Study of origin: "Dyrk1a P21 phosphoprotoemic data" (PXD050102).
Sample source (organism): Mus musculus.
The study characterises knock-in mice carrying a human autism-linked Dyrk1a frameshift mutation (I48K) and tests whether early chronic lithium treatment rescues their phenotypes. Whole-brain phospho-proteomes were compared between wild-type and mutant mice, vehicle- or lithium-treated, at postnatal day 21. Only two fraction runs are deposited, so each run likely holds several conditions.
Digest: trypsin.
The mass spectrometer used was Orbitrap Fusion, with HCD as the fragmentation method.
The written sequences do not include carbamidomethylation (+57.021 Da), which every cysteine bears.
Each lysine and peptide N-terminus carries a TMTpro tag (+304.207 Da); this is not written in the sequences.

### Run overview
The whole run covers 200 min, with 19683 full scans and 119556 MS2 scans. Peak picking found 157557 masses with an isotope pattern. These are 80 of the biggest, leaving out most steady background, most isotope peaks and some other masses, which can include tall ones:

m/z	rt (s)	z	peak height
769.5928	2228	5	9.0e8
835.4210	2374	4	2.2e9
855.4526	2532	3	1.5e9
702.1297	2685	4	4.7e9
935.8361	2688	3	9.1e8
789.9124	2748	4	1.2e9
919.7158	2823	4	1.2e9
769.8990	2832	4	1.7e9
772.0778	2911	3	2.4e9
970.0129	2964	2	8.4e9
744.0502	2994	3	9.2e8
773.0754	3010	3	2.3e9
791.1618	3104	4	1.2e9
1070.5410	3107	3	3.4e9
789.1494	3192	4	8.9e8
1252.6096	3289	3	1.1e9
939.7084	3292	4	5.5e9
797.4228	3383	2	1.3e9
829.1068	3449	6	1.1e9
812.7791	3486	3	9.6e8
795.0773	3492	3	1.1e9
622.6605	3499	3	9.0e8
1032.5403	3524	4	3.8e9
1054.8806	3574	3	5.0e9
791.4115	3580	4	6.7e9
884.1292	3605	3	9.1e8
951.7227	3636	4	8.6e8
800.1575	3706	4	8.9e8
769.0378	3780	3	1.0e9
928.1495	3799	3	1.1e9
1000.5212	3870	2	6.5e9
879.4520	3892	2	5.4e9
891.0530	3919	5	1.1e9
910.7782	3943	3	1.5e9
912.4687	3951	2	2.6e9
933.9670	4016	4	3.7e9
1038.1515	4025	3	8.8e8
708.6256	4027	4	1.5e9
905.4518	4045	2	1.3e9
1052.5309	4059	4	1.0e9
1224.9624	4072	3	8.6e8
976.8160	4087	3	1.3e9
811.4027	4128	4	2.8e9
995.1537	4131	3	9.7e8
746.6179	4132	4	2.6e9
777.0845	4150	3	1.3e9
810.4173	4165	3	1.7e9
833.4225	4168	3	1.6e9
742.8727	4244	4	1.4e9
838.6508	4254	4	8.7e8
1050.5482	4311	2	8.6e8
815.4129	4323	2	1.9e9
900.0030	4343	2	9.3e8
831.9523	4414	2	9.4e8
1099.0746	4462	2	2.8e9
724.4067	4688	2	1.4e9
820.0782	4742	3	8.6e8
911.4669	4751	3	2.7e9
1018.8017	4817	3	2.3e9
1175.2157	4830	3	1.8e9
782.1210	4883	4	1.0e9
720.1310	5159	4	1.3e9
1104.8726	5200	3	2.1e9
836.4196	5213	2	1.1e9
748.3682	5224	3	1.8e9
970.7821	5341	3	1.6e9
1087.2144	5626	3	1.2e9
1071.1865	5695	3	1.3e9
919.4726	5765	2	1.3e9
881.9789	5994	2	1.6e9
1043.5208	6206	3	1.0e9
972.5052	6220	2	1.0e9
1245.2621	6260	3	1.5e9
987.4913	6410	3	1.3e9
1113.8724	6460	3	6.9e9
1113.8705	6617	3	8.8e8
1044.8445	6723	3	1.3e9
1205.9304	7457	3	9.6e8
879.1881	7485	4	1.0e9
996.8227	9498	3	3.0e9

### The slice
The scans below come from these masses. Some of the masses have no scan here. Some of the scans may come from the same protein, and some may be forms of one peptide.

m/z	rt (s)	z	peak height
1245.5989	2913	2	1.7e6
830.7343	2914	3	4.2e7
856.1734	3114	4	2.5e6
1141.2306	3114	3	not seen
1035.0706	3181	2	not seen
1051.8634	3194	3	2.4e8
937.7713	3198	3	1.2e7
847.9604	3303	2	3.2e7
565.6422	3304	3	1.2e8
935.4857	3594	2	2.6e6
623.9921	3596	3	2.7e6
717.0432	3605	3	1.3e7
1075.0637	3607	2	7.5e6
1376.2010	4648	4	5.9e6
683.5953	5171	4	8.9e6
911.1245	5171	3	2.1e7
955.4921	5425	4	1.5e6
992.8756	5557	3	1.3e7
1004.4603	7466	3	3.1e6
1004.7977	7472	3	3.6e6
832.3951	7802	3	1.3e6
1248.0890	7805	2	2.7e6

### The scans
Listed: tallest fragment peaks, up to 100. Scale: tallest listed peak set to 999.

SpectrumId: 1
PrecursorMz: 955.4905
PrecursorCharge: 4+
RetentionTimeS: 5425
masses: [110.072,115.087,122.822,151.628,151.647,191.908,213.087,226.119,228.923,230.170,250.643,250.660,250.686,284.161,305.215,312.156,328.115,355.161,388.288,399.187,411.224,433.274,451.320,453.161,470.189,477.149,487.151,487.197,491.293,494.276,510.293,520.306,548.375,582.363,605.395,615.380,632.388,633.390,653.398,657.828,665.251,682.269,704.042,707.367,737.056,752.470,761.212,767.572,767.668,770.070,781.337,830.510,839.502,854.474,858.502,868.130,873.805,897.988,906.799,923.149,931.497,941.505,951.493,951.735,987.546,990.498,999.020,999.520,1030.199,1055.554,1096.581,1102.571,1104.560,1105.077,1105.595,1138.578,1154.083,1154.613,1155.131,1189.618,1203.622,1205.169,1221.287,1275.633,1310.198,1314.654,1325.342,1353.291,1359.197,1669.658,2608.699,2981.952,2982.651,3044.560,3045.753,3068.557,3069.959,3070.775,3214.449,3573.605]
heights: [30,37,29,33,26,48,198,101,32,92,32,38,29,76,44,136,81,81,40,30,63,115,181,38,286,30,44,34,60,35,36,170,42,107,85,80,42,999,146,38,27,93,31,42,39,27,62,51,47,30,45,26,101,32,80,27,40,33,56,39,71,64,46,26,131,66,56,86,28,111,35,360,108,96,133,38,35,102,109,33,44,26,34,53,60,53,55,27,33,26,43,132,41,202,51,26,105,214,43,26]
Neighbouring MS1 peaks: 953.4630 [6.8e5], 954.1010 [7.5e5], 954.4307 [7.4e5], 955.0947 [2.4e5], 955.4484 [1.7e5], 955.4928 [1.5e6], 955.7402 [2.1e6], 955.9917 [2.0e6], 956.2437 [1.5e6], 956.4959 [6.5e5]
Matched peaks:
immonium H: 110.07
DP internal: 213.09
PQ internal: 226.12
cleaved tag: 305.22
PDV internal: 312.16
DPD internal: 328.12
PQE internal: 355.16
PDVV internal: 411.22
b1: 433.27
y1: 451.32
PQED internal: 470.19
PDVVV internal: 510.29
b2: 520.31
y2: 582.36
a3: 605.40
b3-H2O: 615.38
b3: 633.39
y3: 653.40
PQEDPD internal: 682.27
y4: 752.47
a5: 830.51
y5: 839.50
y10-H3PO4 2+: 854.47
b5: 858.50
y11-H3PO4 2+: 897.99
y12-H3PO4 2+: 941.51
b6: 987.55
y12 2+: 990.50
y13-H3PO4 2+: 999.02
y13-H3PO4 2+ isotope: 999.52
y14-H3PO4 2+: 1055.55
b7: 1102.57
y14 2+: 1104.56
y8-H3PO4: 1138.58
y15 2+: 1154.08
y16 2+: 1203.62
y9-H3PO4: 1275.63
y19-H3PO4 2+: 1310.20
b9: 1314.65
y19 2+: 1359.20
b23-H3PO4: 3068.56
Matches:
1) QSLPQEDPDVVVIDSSKHS[Phospho]DDSVAMK [95%]
From: Voltage-gated inwardly rectifying potassium channel KCNH7 (Kcnh7, Q9ER47)

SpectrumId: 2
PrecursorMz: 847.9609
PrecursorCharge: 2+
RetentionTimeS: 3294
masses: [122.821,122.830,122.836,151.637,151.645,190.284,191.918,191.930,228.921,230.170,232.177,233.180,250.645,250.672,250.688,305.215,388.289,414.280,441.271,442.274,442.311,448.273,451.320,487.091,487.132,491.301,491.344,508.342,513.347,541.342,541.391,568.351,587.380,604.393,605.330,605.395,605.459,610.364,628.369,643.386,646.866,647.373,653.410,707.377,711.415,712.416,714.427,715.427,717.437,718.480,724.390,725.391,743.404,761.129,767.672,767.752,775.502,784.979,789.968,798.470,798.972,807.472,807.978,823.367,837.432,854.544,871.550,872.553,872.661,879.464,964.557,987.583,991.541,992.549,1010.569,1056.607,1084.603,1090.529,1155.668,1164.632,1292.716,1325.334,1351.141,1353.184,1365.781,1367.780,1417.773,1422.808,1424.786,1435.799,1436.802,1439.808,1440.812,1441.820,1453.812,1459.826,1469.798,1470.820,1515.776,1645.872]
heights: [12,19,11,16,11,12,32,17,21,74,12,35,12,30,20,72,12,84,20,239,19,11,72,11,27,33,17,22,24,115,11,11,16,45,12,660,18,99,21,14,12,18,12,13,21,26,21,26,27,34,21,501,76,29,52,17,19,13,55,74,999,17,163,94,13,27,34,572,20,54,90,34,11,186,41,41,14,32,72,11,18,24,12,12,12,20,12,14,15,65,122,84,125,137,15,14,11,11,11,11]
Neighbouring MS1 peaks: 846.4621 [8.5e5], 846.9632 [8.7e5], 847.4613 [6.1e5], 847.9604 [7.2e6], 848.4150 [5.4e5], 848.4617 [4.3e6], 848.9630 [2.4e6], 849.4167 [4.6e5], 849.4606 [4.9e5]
Matched peaks:
cleaved tag: 305.22
a1: 414.28
b1: 442.27
y1: 451.32
y2: 508.34
a2: 513.35
b2: 541.34
y3-H2O: 587.38
y3: 605.40
b3-H3PO4: 610.36
y4: 718.48
b4-H3PO4: 725.39
y5: 775.50
p-H3PO4 2+: 798.97
b4: 823.37
y6: 872.55
b6-H3PO4: 879.46
y7: 987.58
b7-H3PO4: 992.55
y8-H3PO4: 1056.61
b7: 1090.53
y9-H3PO4: 1155.67
Matches:
1) HVS[Phospho]DPGLPGK [99%]
From: Voltage-gated inwardly rectifying potassium channel KCNH7 (Kcnh7, Q9ER47)

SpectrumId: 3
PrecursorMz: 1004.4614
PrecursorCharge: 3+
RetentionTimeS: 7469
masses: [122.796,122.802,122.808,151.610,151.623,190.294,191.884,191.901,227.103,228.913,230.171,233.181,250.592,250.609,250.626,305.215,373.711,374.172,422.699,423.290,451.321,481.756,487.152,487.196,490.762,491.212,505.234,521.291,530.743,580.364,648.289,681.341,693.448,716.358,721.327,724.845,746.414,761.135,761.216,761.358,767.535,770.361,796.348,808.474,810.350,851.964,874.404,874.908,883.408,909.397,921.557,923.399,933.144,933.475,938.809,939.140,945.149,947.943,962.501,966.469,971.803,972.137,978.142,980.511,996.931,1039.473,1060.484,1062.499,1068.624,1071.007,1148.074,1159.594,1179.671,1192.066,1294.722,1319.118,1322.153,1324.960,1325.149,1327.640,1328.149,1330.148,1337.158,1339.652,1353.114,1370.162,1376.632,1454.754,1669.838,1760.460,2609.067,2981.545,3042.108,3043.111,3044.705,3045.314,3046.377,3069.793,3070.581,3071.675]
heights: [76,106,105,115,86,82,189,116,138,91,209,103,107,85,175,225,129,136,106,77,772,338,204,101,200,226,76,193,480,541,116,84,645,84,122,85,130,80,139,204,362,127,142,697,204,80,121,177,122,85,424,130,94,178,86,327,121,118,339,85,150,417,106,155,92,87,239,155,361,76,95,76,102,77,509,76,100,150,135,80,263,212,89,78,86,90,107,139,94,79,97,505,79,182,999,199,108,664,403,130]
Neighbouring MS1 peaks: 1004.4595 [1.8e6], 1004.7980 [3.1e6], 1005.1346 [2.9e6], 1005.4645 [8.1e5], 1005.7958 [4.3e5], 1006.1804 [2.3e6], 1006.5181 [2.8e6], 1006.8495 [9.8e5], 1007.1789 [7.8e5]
Matched peaks:
cleaved tag: 305.22
b4-H3PO4 2+: 373.71
PEF internal: 374.17
b4 2+: 422.70
y1: 451.32
b2: 521.29
b6-H3PO4 2+: 530.74
y2: 580.36
y3: 693.45
b4-H3PO4: 746.41
y4: 808.47
b11-H3PO4 2+: 810.35
y5: 921.56
b13-H3PO4 2+: 923.40
p-H3PO4 3+: 971.80
p-H3PO4 3+ isotope: 972.14
b14-H3PO4 2+: 996.93
b6-H3PO4: 1060.48
y6: 1068.62
y8: 1294.72
y9: 1454.75
y11: 1669.84
Matches:
1) TDRS[Phospho]FS[Phospho]PSSQCPEFLDLEK [65%]
2) TDRS[Phospho]FSPS[Phospho]SQCPEFLDLEK [25%]
3) TDRS[Phospho]FSPSS[Phospho]QCPEFLDLEK [10%]
Too few site-determining ions to place the modification firmly.
From: Voltage-gated inwardly rectifying potassium channel KCNH7 (Kcnh7, Q9ER47)

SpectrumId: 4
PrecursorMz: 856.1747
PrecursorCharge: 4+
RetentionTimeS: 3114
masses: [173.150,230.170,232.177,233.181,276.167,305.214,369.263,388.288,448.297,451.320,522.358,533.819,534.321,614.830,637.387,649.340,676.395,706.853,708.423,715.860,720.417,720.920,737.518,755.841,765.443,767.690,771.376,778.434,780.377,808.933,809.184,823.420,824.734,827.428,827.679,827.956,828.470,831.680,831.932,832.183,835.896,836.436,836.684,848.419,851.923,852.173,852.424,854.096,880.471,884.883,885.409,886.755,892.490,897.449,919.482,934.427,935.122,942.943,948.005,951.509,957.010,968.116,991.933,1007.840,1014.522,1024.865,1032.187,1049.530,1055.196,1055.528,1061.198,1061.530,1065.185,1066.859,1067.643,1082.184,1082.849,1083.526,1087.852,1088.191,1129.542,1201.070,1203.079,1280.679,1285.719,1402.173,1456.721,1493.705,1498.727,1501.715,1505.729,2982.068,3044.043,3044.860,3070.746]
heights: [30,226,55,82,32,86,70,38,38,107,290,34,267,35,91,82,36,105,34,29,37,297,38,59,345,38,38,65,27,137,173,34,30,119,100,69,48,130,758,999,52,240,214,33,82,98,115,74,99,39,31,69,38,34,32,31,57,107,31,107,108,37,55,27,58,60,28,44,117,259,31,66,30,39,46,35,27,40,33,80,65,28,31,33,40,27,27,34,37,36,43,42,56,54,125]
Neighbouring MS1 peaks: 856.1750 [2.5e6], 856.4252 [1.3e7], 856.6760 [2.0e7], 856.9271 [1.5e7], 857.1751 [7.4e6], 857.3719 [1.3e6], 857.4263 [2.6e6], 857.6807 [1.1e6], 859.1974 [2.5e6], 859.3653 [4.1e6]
Matched peaks:
cleaved tag: 305.21
b1 2+: 369.26
b3 2+: 448.30
y1: 451.32
y2: 522.36
b5 2+: 534.32
y3: 637.39
DGKA internal: 676.40
y4: 708.42
y9 2+: 720.92
b1: 737.52
y5: 765.44
y10 2+: 778.43
p-H3PO4 4+: 831.68
p-NH3 4+: 851.92
p-NH3 4+ isotope: 852.17
p-NH3 4+ 2nd isotope: 852.42
y6: 880.47
y12 2+: 892.49
y13-H2O 2+: 948.01
y7: 951.51
y13 2+: 957.01
y14 2+: 1014.52
b5: 1067.64
Matches:
1) KGTGDCS[Phospho]DEEVDGKADGADAK [99%]
From: Myosin-9 (Myh9, Q8VDD5)

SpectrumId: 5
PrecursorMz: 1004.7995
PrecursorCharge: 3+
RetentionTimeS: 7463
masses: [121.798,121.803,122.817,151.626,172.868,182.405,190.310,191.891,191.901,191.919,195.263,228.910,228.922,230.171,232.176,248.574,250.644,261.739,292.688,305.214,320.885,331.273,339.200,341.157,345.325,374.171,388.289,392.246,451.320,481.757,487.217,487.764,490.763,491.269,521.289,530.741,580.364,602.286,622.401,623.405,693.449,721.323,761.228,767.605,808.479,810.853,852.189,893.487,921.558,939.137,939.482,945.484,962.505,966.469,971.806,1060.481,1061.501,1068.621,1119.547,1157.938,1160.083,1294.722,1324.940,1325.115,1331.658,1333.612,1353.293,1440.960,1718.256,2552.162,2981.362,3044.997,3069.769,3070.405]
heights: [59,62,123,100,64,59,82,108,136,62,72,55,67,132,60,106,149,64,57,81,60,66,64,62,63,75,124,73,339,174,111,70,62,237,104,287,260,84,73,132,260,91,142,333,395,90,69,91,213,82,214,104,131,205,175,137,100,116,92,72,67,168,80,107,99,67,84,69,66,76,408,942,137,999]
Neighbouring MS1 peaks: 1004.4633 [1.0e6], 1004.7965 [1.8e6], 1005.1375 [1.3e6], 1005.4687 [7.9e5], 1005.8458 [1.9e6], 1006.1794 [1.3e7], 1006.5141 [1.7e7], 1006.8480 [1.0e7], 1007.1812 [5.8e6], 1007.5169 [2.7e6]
Matched peaks:
cleaved tag: 305.21
b3 2+: 339.20
PEF internal: 374.17
y1: 451.32
b2: 521.29
b6-H3PO4 2+: 530.74
y2: 580.36
PEFLD internal: 602.29
y3: 693.45
y4: 808.48
b5-H3PO4: 893.49
y5: 921.56
p-H3PO4 3+: 971.81
b6-H3PO4: 1060.48
y6: 1068.62
y8: 1294.72
Matches:
1) TDRS[Phospho]FS[Phospho]PSSQCPEFLDLEK as its M+1 isotope [75%]
2) TDRS[Phospho]FS[Phospho]PSSQ[Deamidated]CPEFLDLEK [5%]
3) TDRSFS[Phospho]PSS[Phospho]QCPEFLDLEK as its M+1 isotope [5%]
4) TDRSFS[Phospho]PS[Phospho]SQCPEFLDLEK as its M+1 isotope [5%]
From: Voltage-gated inwardly rectifying potassium channel KCNH7 (Kcnh7, Q9ER47)

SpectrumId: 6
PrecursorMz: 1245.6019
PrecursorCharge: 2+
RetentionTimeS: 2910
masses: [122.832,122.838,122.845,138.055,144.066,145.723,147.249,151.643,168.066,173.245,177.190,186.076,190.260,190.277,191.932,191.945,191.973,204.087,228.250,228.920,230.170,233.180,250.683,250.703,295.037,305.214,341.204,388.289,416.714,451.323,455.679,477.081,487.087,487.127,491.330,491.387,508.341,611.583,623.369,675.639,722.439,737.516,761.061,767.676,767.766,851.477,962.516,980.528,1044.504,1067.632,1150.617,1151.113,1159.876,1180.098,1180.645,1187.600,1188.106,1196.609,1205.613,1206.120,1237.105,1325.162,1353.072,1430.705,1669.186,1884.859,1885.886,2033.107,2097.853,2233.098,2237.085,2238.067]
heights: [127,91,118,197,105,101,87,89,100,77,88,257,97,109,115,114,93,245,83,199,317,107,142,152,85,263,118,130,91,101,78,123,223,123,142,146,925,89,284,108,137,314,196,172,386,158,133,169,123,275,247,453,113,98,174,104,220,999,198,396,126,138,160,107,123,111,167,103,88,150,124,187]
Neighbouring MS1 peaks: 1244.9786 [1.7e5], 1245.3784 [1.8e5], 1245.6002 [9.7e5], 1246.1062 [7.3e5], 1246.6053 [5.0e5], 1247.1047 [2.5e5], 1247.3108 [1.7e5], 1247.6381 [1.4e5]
Matched peaks:
cleaved tag: 305.21
y1: 451.32
y2: 508.34
y3: 623.37
y4: 722.44
b1: 737.52
y5: 851.48
y6-H2O: 962.52
y6: 980.53
b5: 1067.63
Matches:
1) KGTGDCS[Phospho]DEEVDGK as its M+1 isotope [95%]
From: Myosin-9 (Myh9, Q8VDD5)

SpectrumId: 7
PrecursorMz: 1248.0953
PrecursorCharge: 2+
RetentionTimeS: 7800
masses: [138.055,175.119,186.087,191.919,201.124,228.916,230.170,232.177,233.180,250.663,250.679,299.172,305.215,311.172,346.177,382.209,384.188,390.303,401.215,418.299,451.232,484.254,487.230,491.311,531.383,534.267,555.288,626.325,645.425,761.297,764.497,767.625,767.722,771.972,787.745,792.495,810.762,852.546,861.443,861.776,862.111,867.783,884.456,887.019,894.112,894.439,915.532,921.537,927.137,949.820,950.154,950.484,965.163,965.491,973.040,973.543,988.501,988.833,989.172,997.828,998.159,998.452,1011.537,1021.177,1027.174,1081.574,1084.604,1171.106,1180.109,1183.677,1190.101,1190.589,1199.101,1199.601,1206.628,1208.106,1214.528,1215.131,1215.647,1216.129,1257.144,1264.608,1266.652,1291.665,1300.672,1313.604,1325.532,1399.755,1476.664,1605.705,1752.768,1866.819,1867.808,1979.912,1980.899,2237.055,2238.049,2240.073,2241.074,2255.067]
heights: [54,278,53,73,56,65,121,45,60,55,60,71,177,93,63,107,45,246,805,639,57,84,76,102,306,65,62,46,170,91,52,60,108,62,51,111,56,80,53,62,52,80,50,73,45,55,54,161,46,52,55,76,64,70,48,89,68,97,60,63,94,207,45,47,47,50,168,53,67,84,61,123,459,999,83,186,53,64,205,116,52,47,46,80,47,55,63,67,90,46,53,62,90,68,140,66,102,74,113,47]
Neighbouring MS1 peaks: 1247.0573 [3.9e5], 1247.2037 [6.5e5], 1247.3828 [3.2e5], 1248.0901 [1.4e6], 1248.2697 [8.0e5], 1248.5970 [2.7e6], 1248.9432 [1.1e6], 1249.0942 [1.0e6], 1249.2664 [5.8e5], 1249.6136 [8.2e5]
Matched peaks:
y1: 175.12
NA internal: 186.09
VT internal: 201.12
cleaved tag: 305.22
y3-NH3: 384.19
a1: 390.30
y3: 401.22
b1: 418.30
y4-H3PO4: 484.25
b2: 531.38
y5-H3PO4: 555.29
y6-H3PO4: 626.33
b3: 645.43
a4: 764.50
b4: 792.50
b5: 921.54
y9-H3PO4: 998.45
b6: 1084.60
b7: 1183.68
p-H3PO4 2+: 1199.10
p-H3PO4 2+ isotope: 1199.60
y11-H3PO4: 1214.53
y12-H3PO4: 1313.60
b9: 1399.76
y13-H3PO4: 1476.66
y14-H3PO4: 1605.71
y15-H3PO4: 1752.77
y16-H3PO4: 1866.82
y16-H3PO4 isotope: 1867.81
y17-H3PO4: 1979.91
Matches:
1) IINFEYVTDEENAAT[Phospho]PER [99%]
From: Voltage-gated inwardly rectifying potassium channel KCNH7 (Kcnh7, Q9ER47)

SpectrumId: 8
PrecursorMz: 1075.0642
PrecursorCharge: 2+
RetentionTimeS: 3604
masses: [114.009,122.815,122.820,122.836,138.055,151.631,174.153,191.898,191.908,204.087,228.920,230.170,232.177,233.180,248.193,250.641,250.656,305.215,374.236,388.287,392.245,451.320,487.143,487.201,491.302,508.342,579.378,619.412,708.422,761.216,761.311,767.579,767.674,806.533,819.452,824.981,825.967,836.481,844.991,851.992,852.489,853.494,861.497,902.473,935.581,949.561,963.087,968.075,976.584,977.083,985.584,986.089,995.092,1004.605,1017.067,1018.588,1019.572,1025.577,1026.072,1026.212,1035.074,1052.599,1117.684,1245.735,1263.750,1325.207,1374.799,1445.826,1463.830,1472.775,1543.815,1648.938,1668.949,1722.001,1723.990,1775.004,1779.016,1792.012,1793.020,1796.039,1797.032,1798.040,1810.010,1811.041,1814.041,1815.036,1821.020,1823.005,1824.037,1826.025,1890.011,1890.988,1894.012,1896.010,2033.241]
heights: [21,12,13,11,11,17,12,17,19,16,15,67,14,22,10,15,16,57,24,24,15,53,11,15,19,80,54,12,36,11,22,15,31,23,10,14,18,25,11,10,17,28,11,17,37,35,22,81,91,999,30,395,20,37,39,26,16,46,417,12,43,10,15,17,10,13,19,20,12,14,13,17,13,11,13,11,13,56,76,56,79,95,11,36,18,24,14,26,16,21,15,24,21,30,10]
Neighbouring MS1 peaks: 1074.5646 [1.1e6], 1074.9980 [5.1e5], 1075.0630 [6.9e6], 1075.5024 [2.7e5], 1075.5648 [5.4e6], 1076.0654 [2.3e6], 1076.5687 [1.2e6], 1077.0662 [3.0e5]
Matched peaks:
cleaved tag: 305.22
y1: 451.32
y2: 508.34
y3: 579.38
y4: 708.42
b2-H3PO4: 806.53
y5-NH3: 819.45
y5: 836.48
b3-H3PO4: 935.58
y6: 949.56
y7-H3PO4: 1018.59
p-H3PO4 2+: 1026.07
b7-H3PO4: 1472.78
b8-H3PO4: 1543.82
Matches:
1) S[Phospho]KES[Phospho]LQEAGK [99%]
From: Monocarboxylate transporter 1 (Slc16a1, P53986)

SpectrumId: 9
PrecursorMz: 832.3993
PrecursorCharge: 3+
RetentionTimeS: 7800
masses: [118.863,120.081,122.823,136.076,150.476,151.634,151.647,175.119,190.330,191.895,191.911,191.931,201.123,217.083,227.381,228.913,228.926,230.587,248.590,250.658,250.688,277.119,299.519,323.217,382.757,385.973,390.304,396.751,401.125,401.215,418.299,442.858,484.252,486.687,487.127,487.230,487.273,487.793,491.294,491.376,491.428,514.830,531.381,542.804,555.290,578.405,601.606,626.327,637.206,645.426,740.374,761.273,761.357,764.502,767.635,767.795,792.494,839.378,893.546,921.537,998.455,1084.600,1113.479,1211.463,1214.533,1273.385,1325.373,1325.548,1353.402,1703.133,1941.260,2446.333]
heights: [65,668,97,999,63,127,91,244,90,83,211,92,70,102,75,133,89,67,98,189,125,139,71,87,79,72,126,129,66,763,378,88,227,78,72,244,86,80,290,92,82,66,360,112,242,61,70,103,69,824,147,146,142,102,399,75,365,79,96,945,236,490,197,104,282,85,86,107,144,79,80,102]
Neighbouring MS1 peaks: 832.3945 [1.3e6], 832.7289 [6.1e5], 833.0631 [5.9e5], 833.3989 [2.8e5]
The same neutral mass as scan 7, at another charge and at about the same time. The peaks in common include that scan's b1, b2, b3, b4, b5, b6, y1 and y3.
Matched peaks:
immonium F: 120.08
immonium Y: 136.08
y1: 175.12
VT internal: 201.12
TD internal: 217.08
FE internal: 277.12
a1: 390.30
y3: 401.22
b1: 418.30
y4-H3PO4: 484.25
b2: 531.38
y5-H3PO4: 555.29
y6-H3PO4: 626.33
b3: 645.43
y7-H3PO4: 740.37
a4: 764.50
b4: 792.49
a5: 893.55
b5: 921.54
y9-H3PO4: 998.46
b6: 1084.60
y10-H3PO4: 1113.48
y10: 1211.46
y11-H3PO4: 1214.53
Matches:
1) IINFEYVTDEENAAT[Phospho]PER [99%]
From: Voltage-gated inwardly rectifying potassium channel KCNH7 (Kcnh7, Q9ER47)

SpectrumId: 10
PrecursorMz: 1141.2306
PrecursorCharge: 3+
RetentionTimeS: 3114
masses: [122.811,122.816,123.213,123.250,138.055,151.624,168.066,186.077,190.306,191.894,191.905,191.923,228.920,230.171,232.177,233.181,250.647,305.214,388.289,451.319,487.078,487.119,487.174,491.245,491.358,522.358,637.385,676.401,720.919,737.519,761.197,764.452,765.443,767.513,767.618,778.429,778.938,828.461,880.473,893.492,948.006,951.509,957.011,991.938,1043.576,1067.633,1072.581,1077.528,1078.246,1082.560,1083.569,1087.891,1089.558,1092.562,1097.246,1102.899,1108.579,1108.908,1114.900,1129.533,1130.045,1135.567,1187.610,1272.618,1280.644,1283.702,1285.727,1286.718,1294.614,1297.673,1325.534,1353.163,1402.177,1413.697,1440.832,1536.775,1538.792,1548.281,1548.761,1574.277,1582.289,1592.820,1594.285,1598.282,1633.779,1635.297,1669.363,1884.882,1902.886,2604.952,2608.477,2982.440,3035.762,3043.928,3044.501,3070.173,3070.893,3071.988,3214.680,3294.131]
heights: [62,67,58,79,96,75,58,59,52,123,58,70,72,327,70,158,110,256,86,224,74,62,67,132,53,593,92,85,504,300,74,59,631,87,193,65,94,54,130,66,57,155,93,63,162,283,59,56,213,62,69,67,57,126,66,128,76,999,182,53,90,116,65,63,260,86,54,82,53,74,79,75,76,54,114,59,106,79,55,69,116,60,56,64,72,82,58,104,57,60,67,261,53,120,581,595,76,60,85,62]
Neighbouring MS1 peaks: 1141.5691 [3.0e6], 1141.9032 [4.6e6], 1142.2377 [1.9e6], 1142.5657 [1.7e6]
The same neutral mass as scan 4, in a different charge state and at about the same time. Shared peaks include that scan's y2, y3, y5, y6, y7, y9 2+, y10 2+ and y13 2+.
Matched peaks:
cleaved tag: 305.21
y1: 451.32
y2: 522.36
y3: 637.39
DGKA internal: 676.40
y9 2+: 720.92
b1: 737.52
y5: 765.44
y10 2+: 778.43
y10 2+ isotope: 778.94
y6: 880.47
y13-H2O 2+: 948.01
y7: 951.51
y13 2+: 957.01
b5: 1067.63
p-H3PO4 3+: 1108.58
p-NH3 3+: 1135.57
y9: 1440.83
Matches:
1) KGTGDCS[Phospho]DEEVDGKADGADAK [98%]
From: Myosin-9 (Myh9, Q8VDD5)

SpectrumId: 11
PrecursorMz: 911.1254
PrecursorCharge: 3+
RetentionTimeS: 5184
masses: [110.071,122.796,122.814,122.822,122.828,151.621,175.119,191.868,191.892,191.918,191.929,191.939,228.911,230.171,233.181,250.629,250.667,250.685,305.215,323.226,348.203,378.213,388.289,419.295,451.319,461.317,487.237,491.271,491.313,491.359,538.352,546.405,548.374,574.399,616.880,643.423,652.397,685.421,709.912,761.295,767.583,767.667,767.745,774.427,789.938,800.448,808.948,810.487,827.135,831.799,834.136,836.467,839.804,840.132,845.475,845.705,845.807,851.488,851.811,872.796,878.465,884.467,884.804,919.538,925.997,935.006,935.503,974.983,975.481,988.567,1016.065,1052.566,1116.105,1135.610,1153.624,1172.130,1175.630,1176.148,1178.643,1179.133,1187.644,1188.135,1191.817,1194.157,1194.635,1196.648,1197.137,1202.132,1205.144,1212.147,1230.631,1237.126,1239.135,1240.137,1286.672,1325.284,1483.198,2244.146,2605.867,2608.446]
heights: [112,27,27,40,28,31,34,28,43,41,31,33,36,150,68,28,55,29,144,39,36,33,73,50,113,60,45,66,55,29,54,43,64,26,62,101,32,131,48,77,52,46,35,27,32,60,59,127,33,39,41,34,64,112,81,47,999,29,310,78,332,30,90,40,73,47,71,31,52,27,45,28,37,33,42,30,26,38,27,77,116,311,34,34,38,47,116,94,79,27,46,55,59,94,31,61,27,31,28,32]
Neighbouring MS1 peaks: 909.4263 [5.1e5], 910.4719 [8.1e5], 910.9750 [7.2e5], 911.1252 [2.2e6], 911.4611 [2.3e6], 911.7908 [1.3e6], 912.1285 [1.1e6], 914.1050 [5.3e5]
Matched peaks:
cleaved tag: 305.22
y1: 451.32
b1: 461.32
y2: 538.35
a2: 546.41
b2: 574.40
y5 2+: 616.88
b3-H3PO4: 643.42
y3: 685.42
y7 2+: 709.91
y8 2+: 774.43
y4: 800.45
y9-H3PO4 2+: 808.95
p-H3PO4 3+: 878.47
b5-H3PO4: 919.54
b11-H3PO4 2+: 974.98
b11-H3PO4 2+ isotope: 975.48
Matches:
1) RLS[Phospho]FES[Phospho]EGEKDFSK [99%]
From: Voltage-gated inwardly rectifying potassium channel KCNH7 (Kcnh7, Q9ER47)

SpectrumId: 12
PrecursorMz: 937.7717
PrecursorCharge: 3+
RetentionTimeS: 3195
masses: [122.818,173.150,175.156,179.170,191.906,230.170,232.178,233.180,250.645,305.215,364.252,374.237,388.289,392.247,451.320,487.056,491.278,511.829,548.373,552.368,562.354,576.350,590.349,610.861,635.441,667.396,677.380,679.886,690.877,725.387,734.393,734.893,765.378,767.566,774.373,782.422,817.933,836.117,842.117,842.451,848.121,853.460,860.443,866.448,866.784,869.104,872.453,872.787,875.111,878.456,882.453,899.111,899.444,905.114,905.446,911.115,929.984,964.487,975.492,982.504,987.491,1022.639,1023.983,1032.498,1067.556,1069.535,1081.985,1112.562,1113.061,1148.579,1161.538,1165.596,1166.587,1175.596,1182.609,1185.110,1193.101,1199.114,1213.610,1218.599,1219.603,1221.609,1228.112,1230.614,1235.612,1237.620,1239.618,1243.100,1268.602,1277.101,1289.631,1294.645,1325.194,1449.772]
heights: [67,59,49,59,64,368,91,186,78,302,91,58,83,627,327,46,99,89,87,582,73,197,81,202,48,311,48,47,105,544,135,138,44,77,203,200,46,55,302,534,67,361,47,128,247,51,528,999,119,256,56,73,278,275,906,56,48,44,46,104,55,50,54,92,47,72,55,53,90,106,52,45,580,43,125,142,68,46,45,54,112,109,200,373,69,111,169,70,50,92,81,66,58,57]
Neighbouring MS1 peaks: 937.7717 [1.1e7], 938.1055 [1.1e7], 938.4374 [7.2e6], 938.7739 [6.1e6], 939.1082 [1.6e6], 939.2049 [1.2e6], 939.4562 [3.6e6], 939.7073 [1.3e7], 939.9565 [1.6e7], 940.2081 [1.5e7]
Matched peaks:
cleaved tag: 305.22
a1: 364.25
b1: 392.25
y1: 451.32
b4 2+: 511.83
y2: 552.37
a3: 562.35
b5 2+: 576.35
b3: 590.35
b6-H3PO4 2+: 610.86
y3: 667.40
b7-H3PO4 2+: 690.88
b8-H3PO4 2+: 774.37
y4: 782.42
y5: 853.46
p-H3PO4 3+: 905.11
y6-H2O: 964.49
y6: 982.50
y7: 1069.54
y8-H2O: 1148.58
y15-H3PO4 2+: 1161.54
y8: 1166.59
y9-H3PO4: 1235.61
Matches:
1) SPTKES[Phospho]CS[Phospho]PSEADDTK [99%]
From: Voltage-gated inwardly rectifying potassium channel KCNH7 (Kcnh7, Q9ER47)

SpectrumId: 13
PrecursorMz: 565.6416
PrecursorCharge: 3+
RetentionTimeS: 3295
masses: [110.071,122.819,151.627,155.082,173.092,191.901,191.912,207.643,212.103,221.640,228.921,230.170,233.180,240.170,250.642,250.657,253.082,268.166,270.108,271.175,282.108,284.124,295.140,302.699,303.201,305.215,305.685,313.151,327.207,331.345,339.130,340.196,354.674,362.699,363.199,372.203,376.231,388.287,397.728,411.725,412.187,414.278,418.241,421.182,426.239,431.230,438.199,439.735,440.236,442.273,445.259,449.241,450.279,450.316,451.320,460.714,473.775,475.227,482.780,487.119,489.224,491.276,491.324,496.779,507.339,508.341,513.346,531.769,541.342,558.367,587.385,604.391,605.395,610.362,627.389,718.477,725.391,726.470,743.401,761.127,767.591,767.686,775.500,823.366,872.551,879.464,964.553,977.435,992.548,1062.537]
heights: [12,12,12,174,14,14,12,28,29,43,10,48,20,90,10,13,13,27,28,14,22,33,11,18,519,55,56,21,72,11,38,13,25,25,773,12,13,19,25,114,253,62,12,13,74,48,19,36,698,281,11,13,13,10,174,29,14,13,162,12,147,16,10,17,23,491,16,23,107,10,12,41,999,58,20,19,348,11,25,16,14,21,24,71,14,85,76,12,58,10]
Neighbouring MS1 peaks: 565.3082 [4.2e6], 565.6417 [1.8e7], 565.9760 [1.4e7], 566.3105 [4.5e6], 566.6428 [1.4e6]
Same neutral mass as scan 2, at another charge and at about the same time. The peaks in common include scan 2's b2, b4, y1, y2, y3, y4, y5 and y6.
Matched peaks:
immonium H: 110.07
PG internal: 155.08
b1 2+: 221.64
PGL internal: 268.17
DPG internal: 270.11
b2 2+: 271.18
y3 2+: 303.20
cleaved tag: 305.22
b3-H3PO4 2+: 305.69
b3 2+: 354.67
b4-H3PO4 2+: 363.20
b5-H3PO4 2+: 411.73
b4 2+: 412.19
a1: 414.28
b6-H3PO4 2+: 440.24
b1: 442.27
y1: 451.32
b5 2+: 460.71
b6 2+: 489.22
b7-H3PO4 2+: 496.78
y2: 508.34
a2: 513.35
b2: 541.34
y3-H2O: 587.39
y3: 605.40
b3-H3PO4: 610.36
y4: 718.48
b4-H3PO4: 725.39
y5: 775.50
b4: 823.37
y6: 872.55
b6-H3PO4: 879.46
b6: 977.44
b7-H3PO4: 992.55
Matches:
1) HVS[Phospho]DPGLPGK [99%]
From: Voltage-gated inwardly rectifying potassium channel KCNH7 (Kcnh7, Q9ER47)

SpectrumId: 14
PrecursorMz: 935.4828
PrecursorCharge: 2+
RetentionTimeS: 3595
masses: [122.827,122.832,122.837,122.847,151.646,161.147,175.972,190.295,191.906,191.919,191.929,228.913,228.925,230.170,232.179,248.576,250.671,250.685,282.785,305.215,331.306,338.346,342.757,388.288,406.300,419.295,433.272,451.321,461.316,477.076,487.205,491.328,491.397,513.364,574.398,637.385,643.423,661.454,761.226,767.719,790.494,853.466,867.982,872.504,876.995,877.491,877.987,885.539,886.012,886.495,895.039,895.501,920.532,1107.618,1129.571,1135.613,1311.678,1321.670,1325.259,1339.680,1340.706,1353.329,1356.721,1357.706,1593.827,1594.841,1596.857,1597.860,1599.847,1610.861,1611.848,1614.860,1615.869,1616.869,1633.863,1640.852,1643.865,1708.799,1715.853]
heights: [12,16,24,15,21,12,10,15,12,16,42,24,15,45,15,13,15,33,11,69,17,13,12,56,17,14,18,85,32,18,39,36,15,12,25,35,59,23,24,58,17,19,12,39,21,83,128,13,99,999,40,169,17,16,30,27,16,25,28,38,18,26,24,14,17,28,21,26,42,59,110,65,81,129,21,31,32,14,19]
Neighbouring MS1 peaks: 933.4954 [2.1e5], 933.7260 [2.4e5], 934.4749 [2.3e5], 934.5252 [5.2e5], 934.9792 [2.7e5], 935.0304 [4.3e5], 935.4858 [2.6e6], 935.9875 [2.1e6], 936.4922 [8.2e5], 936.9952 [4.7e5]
Compared with scan 11, the neutral mass is about 861.40 Da lighter. Shared peaks include scan 11's b1, b2 and y1.
Matched peaks:
cleaved tag: 305.22
y1: 451.32
b1: 461.32
b2: 574.40
y3: 637.39
b3-H3PO4: 643.42
b4-H3PO4: 790.49
y5: 853.47
p-H3PO4 2+: 886.50
y7: 1129.57
b7-H3PO4: 1135.61
y9-H3PO4: 1311.68
b9-H3PO4: 1321.67
Matches:
1) RLS[Phospho]FESEGEK [99%]
From: Voltage-gated inwardly rectifying potassium channel KCNH7 (Kcnh7, Q9ER47)

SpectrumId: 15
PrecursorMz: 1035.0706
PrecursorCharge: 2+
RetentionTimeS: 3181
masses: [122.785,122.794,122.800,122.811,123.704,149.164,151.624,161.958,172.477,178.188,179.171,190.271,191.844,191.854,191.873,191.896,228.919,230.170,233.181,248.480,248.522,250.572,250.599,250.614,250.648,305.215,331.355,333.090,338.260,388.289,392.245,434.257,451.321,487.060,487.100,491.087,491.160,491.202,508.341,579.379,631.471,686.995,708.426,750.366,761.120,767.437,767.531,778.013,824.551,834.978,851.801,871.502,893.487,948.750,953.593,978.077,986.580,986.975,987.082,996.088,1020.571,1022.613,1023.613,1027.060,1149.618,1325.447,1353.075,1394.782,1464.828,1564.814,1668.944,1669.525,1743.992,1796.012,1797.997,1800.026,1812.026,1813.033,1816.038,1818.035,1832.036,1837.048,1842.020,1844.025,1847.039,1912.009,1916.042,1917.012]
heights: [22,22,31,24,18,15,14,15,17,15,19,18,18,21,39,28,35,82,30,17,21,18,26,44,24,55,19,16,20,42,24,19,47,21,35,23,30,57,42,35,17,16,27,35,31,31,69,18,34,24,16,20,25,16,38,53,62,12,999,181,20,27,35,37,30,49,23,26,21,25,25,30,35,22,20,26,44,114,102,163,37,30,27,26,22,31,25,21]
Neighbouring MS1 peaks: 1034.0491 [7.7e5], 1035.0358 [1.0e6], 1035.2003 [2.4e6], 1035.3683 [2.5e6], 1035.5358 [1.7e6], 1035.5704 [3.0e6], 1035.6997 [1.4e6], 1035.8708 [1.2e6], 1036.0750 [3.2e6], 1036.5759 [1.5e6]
Against scan 8, the neutral mass is about 79.99 Da lighter. Recurring here: scan 8's y1, y2, y3 and y4.
Matched peaks:
cleaved tag: 305.22
b1: 392.25
y1: 451.32
y2: 508.34
y3: 579.38
y4: 708.43
b2: 824.55
b3: 953.59
b4-H3PO4: 1022.61
Matches:
1) SKES[Phospho]LQEAGK [90%]
From: Monocarboxylate transporter 1 (Slc16a1, P53986)

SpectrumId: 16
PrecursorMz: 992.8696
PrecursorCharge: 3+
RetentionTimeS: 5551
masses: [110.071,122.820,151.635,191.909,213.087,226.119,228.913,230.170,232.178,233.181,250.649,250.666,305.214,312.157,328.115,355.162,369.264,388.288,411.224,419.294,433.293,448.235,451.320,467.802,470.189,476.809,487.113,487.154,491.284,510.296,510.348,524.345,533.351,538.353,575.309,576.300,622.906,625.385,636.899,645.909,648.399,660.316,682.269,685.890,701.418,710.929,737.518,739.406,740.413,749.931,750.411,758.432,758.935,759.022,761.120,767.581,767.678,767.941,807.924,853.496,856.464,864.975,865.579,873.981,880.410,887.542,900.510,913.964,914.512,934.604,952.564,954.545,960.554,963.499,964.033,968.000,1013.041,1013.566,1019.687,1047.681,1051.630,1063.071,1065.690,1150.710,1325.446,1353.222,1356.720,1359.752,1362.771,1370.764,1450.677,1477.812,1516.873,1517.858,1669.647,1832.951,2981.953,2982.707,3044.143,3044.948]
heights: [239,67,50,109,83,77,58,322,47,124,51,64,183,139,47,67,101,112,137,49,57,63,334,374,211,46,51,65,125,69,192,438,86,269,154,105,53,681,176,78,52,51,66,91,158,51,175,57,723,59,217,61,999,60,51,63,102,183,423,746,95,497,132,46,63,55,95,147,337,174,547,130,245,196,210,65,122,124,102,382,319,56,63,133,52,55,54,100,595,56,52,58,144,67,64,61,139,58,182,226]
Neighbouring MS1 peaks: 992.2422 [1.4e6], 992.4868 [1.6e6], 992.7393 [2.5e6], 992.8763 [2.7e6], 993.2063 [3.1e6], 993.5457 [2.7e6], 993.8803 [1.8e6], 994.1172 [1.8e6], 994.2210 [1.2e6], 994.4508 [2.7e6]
Matched peaks:
DP internal: 213.09
PQ internal: 226.12
cleaved tag: 305.21
PDV internal: 312.16
DPD internal: 328.12
PQE internal: 355.16
b1 2+: 369.26
PDVV internal: 411.22
b2 2+: 433.29
y1: 451.32
b3-H3PO4 2+: 467.80
PQED internal: 470.19
PDVVV internal: 510.30
b4-H3PO4 2+: 524.35
y2: 538.35
y3: 625.39
b6-H3PO4 2+: 636.90
PQEDPD internal: 682.27
b6 2+: 685.89
b7-H3PO4 2+: 701.42
b1: 737.52
y11 2+: 739.41
y4: 740.41
b7 2+: 750.41
b8-H3PO4 2+: 758.94
b8 2+: 807.92
y5: 853.50
b10-H3PO4 2+: 864.98
b2: 865.58
b10 2+: 913.96
b11-H3PO4 2+: 914.51
b3-H3PO4: 934.60
y6: 952.56
b11 2+: 963.50
b12 2+: 1013.04
b4-H3PO4: 1047.68
y7: 1051.63
y8: 1150.71
y10: 1362.77
b6: 1370.76
y11: 1477.81
b8-H3PO4: 1516.87
Matches:
1) KQS[Phospho]LPQEDPDVVVIDSSK [99%]
From: Voltage-gated inwardly rectifying potassium channel KCNH7 (Kcnh7, Q9ER47)

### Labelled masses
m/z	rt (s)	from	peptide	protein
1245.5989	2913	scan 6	KGTGDCS[Phospho]DEEVDGK as its M+1 isotope	Myh9
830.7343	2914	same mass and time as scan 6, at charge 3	KGTGDCS[Phospho]DEEVDGK as its M+1 isotope	Myh9
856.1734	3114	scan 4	KGTGDCS[Phospho]DEEVDGKADGADAK	Myh9
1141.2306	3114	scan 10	KGTGDCS[Phospho]DEEVDGKADGADAK	Myh9
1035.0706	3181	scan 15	SKES[Phospho]LQEAGK	Slc16a1
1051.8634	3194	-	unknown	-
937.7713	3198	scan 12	SPTKES[Phospho]CS[Phospho]PSEADDTK	Kcnh7
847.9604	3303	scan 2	HVS[Phospho]DPGLPGK	Kcnh7
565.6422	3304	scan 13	HVS[Phospho]DPGLPGK	Kcnh7
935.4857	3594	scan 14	RLS[Phospho]FESEGEK	Kcnh7
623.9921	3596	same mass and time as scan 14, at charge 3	RLS[Phospho]FESEGEK	Kcnh7
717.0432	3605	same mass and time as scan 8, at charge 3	S[Phospho]KES[Phospho]LQEAGK	Slc16a1
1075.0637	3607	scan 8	S[Phospho]KES[Phospho]LQEAGK	Slc16a1
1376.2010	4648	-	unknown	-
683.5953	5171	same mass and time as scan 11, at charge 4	RLS[Phospho]FES[Phospho]EGEKDFSK	Kcnh7
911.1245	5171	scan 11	RLS[Phospho]FES[Phospho]EGEKDFSK	Kcnh7
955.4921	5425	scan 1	QSLPQEDPDVVVIDSSKHS[Phospho]DDSVAMK	Kcnh7
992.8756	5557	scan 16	KQS[Phospho]LPQEDPDVVVIDSSK	Kcnh7
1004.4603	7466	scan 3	TDRS[Phospho]FS[Phospho]PSSQCPEFLDLEK (site uncertain)	Kcnh7
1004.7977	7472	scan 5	TDRS[Phospho]FS[Phospho]PSSQCPEFLDLEK as its M+1 isotope (modification uncertain)	Kcnh7
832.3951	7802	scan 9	IINFEYVTDEENAAT[Phospho]PER	Kcnh7
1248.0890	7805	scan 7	IINFEYVTDEENAAT[Phospho]PER	Kcnh7

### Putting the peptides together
- Scans 1, 2, 3, 5, 7, 9, 11, 12, 13, 14 and 16: 8 peptides of Voltage-gated inwardly rectifying potassium channel KCNH7 (Kcnh7, Q9ER47). These scans cover residues 126-143, 172-198, 202-217, 889-902, 1098-1116 and 1186-1195 of its 1195 residues.
- Scans 4, 6 and 10: 2 peptides of Myosin-9 (Myh9, Q8VDD5). These scans cover residues 1937-1957 of its 1960 residues.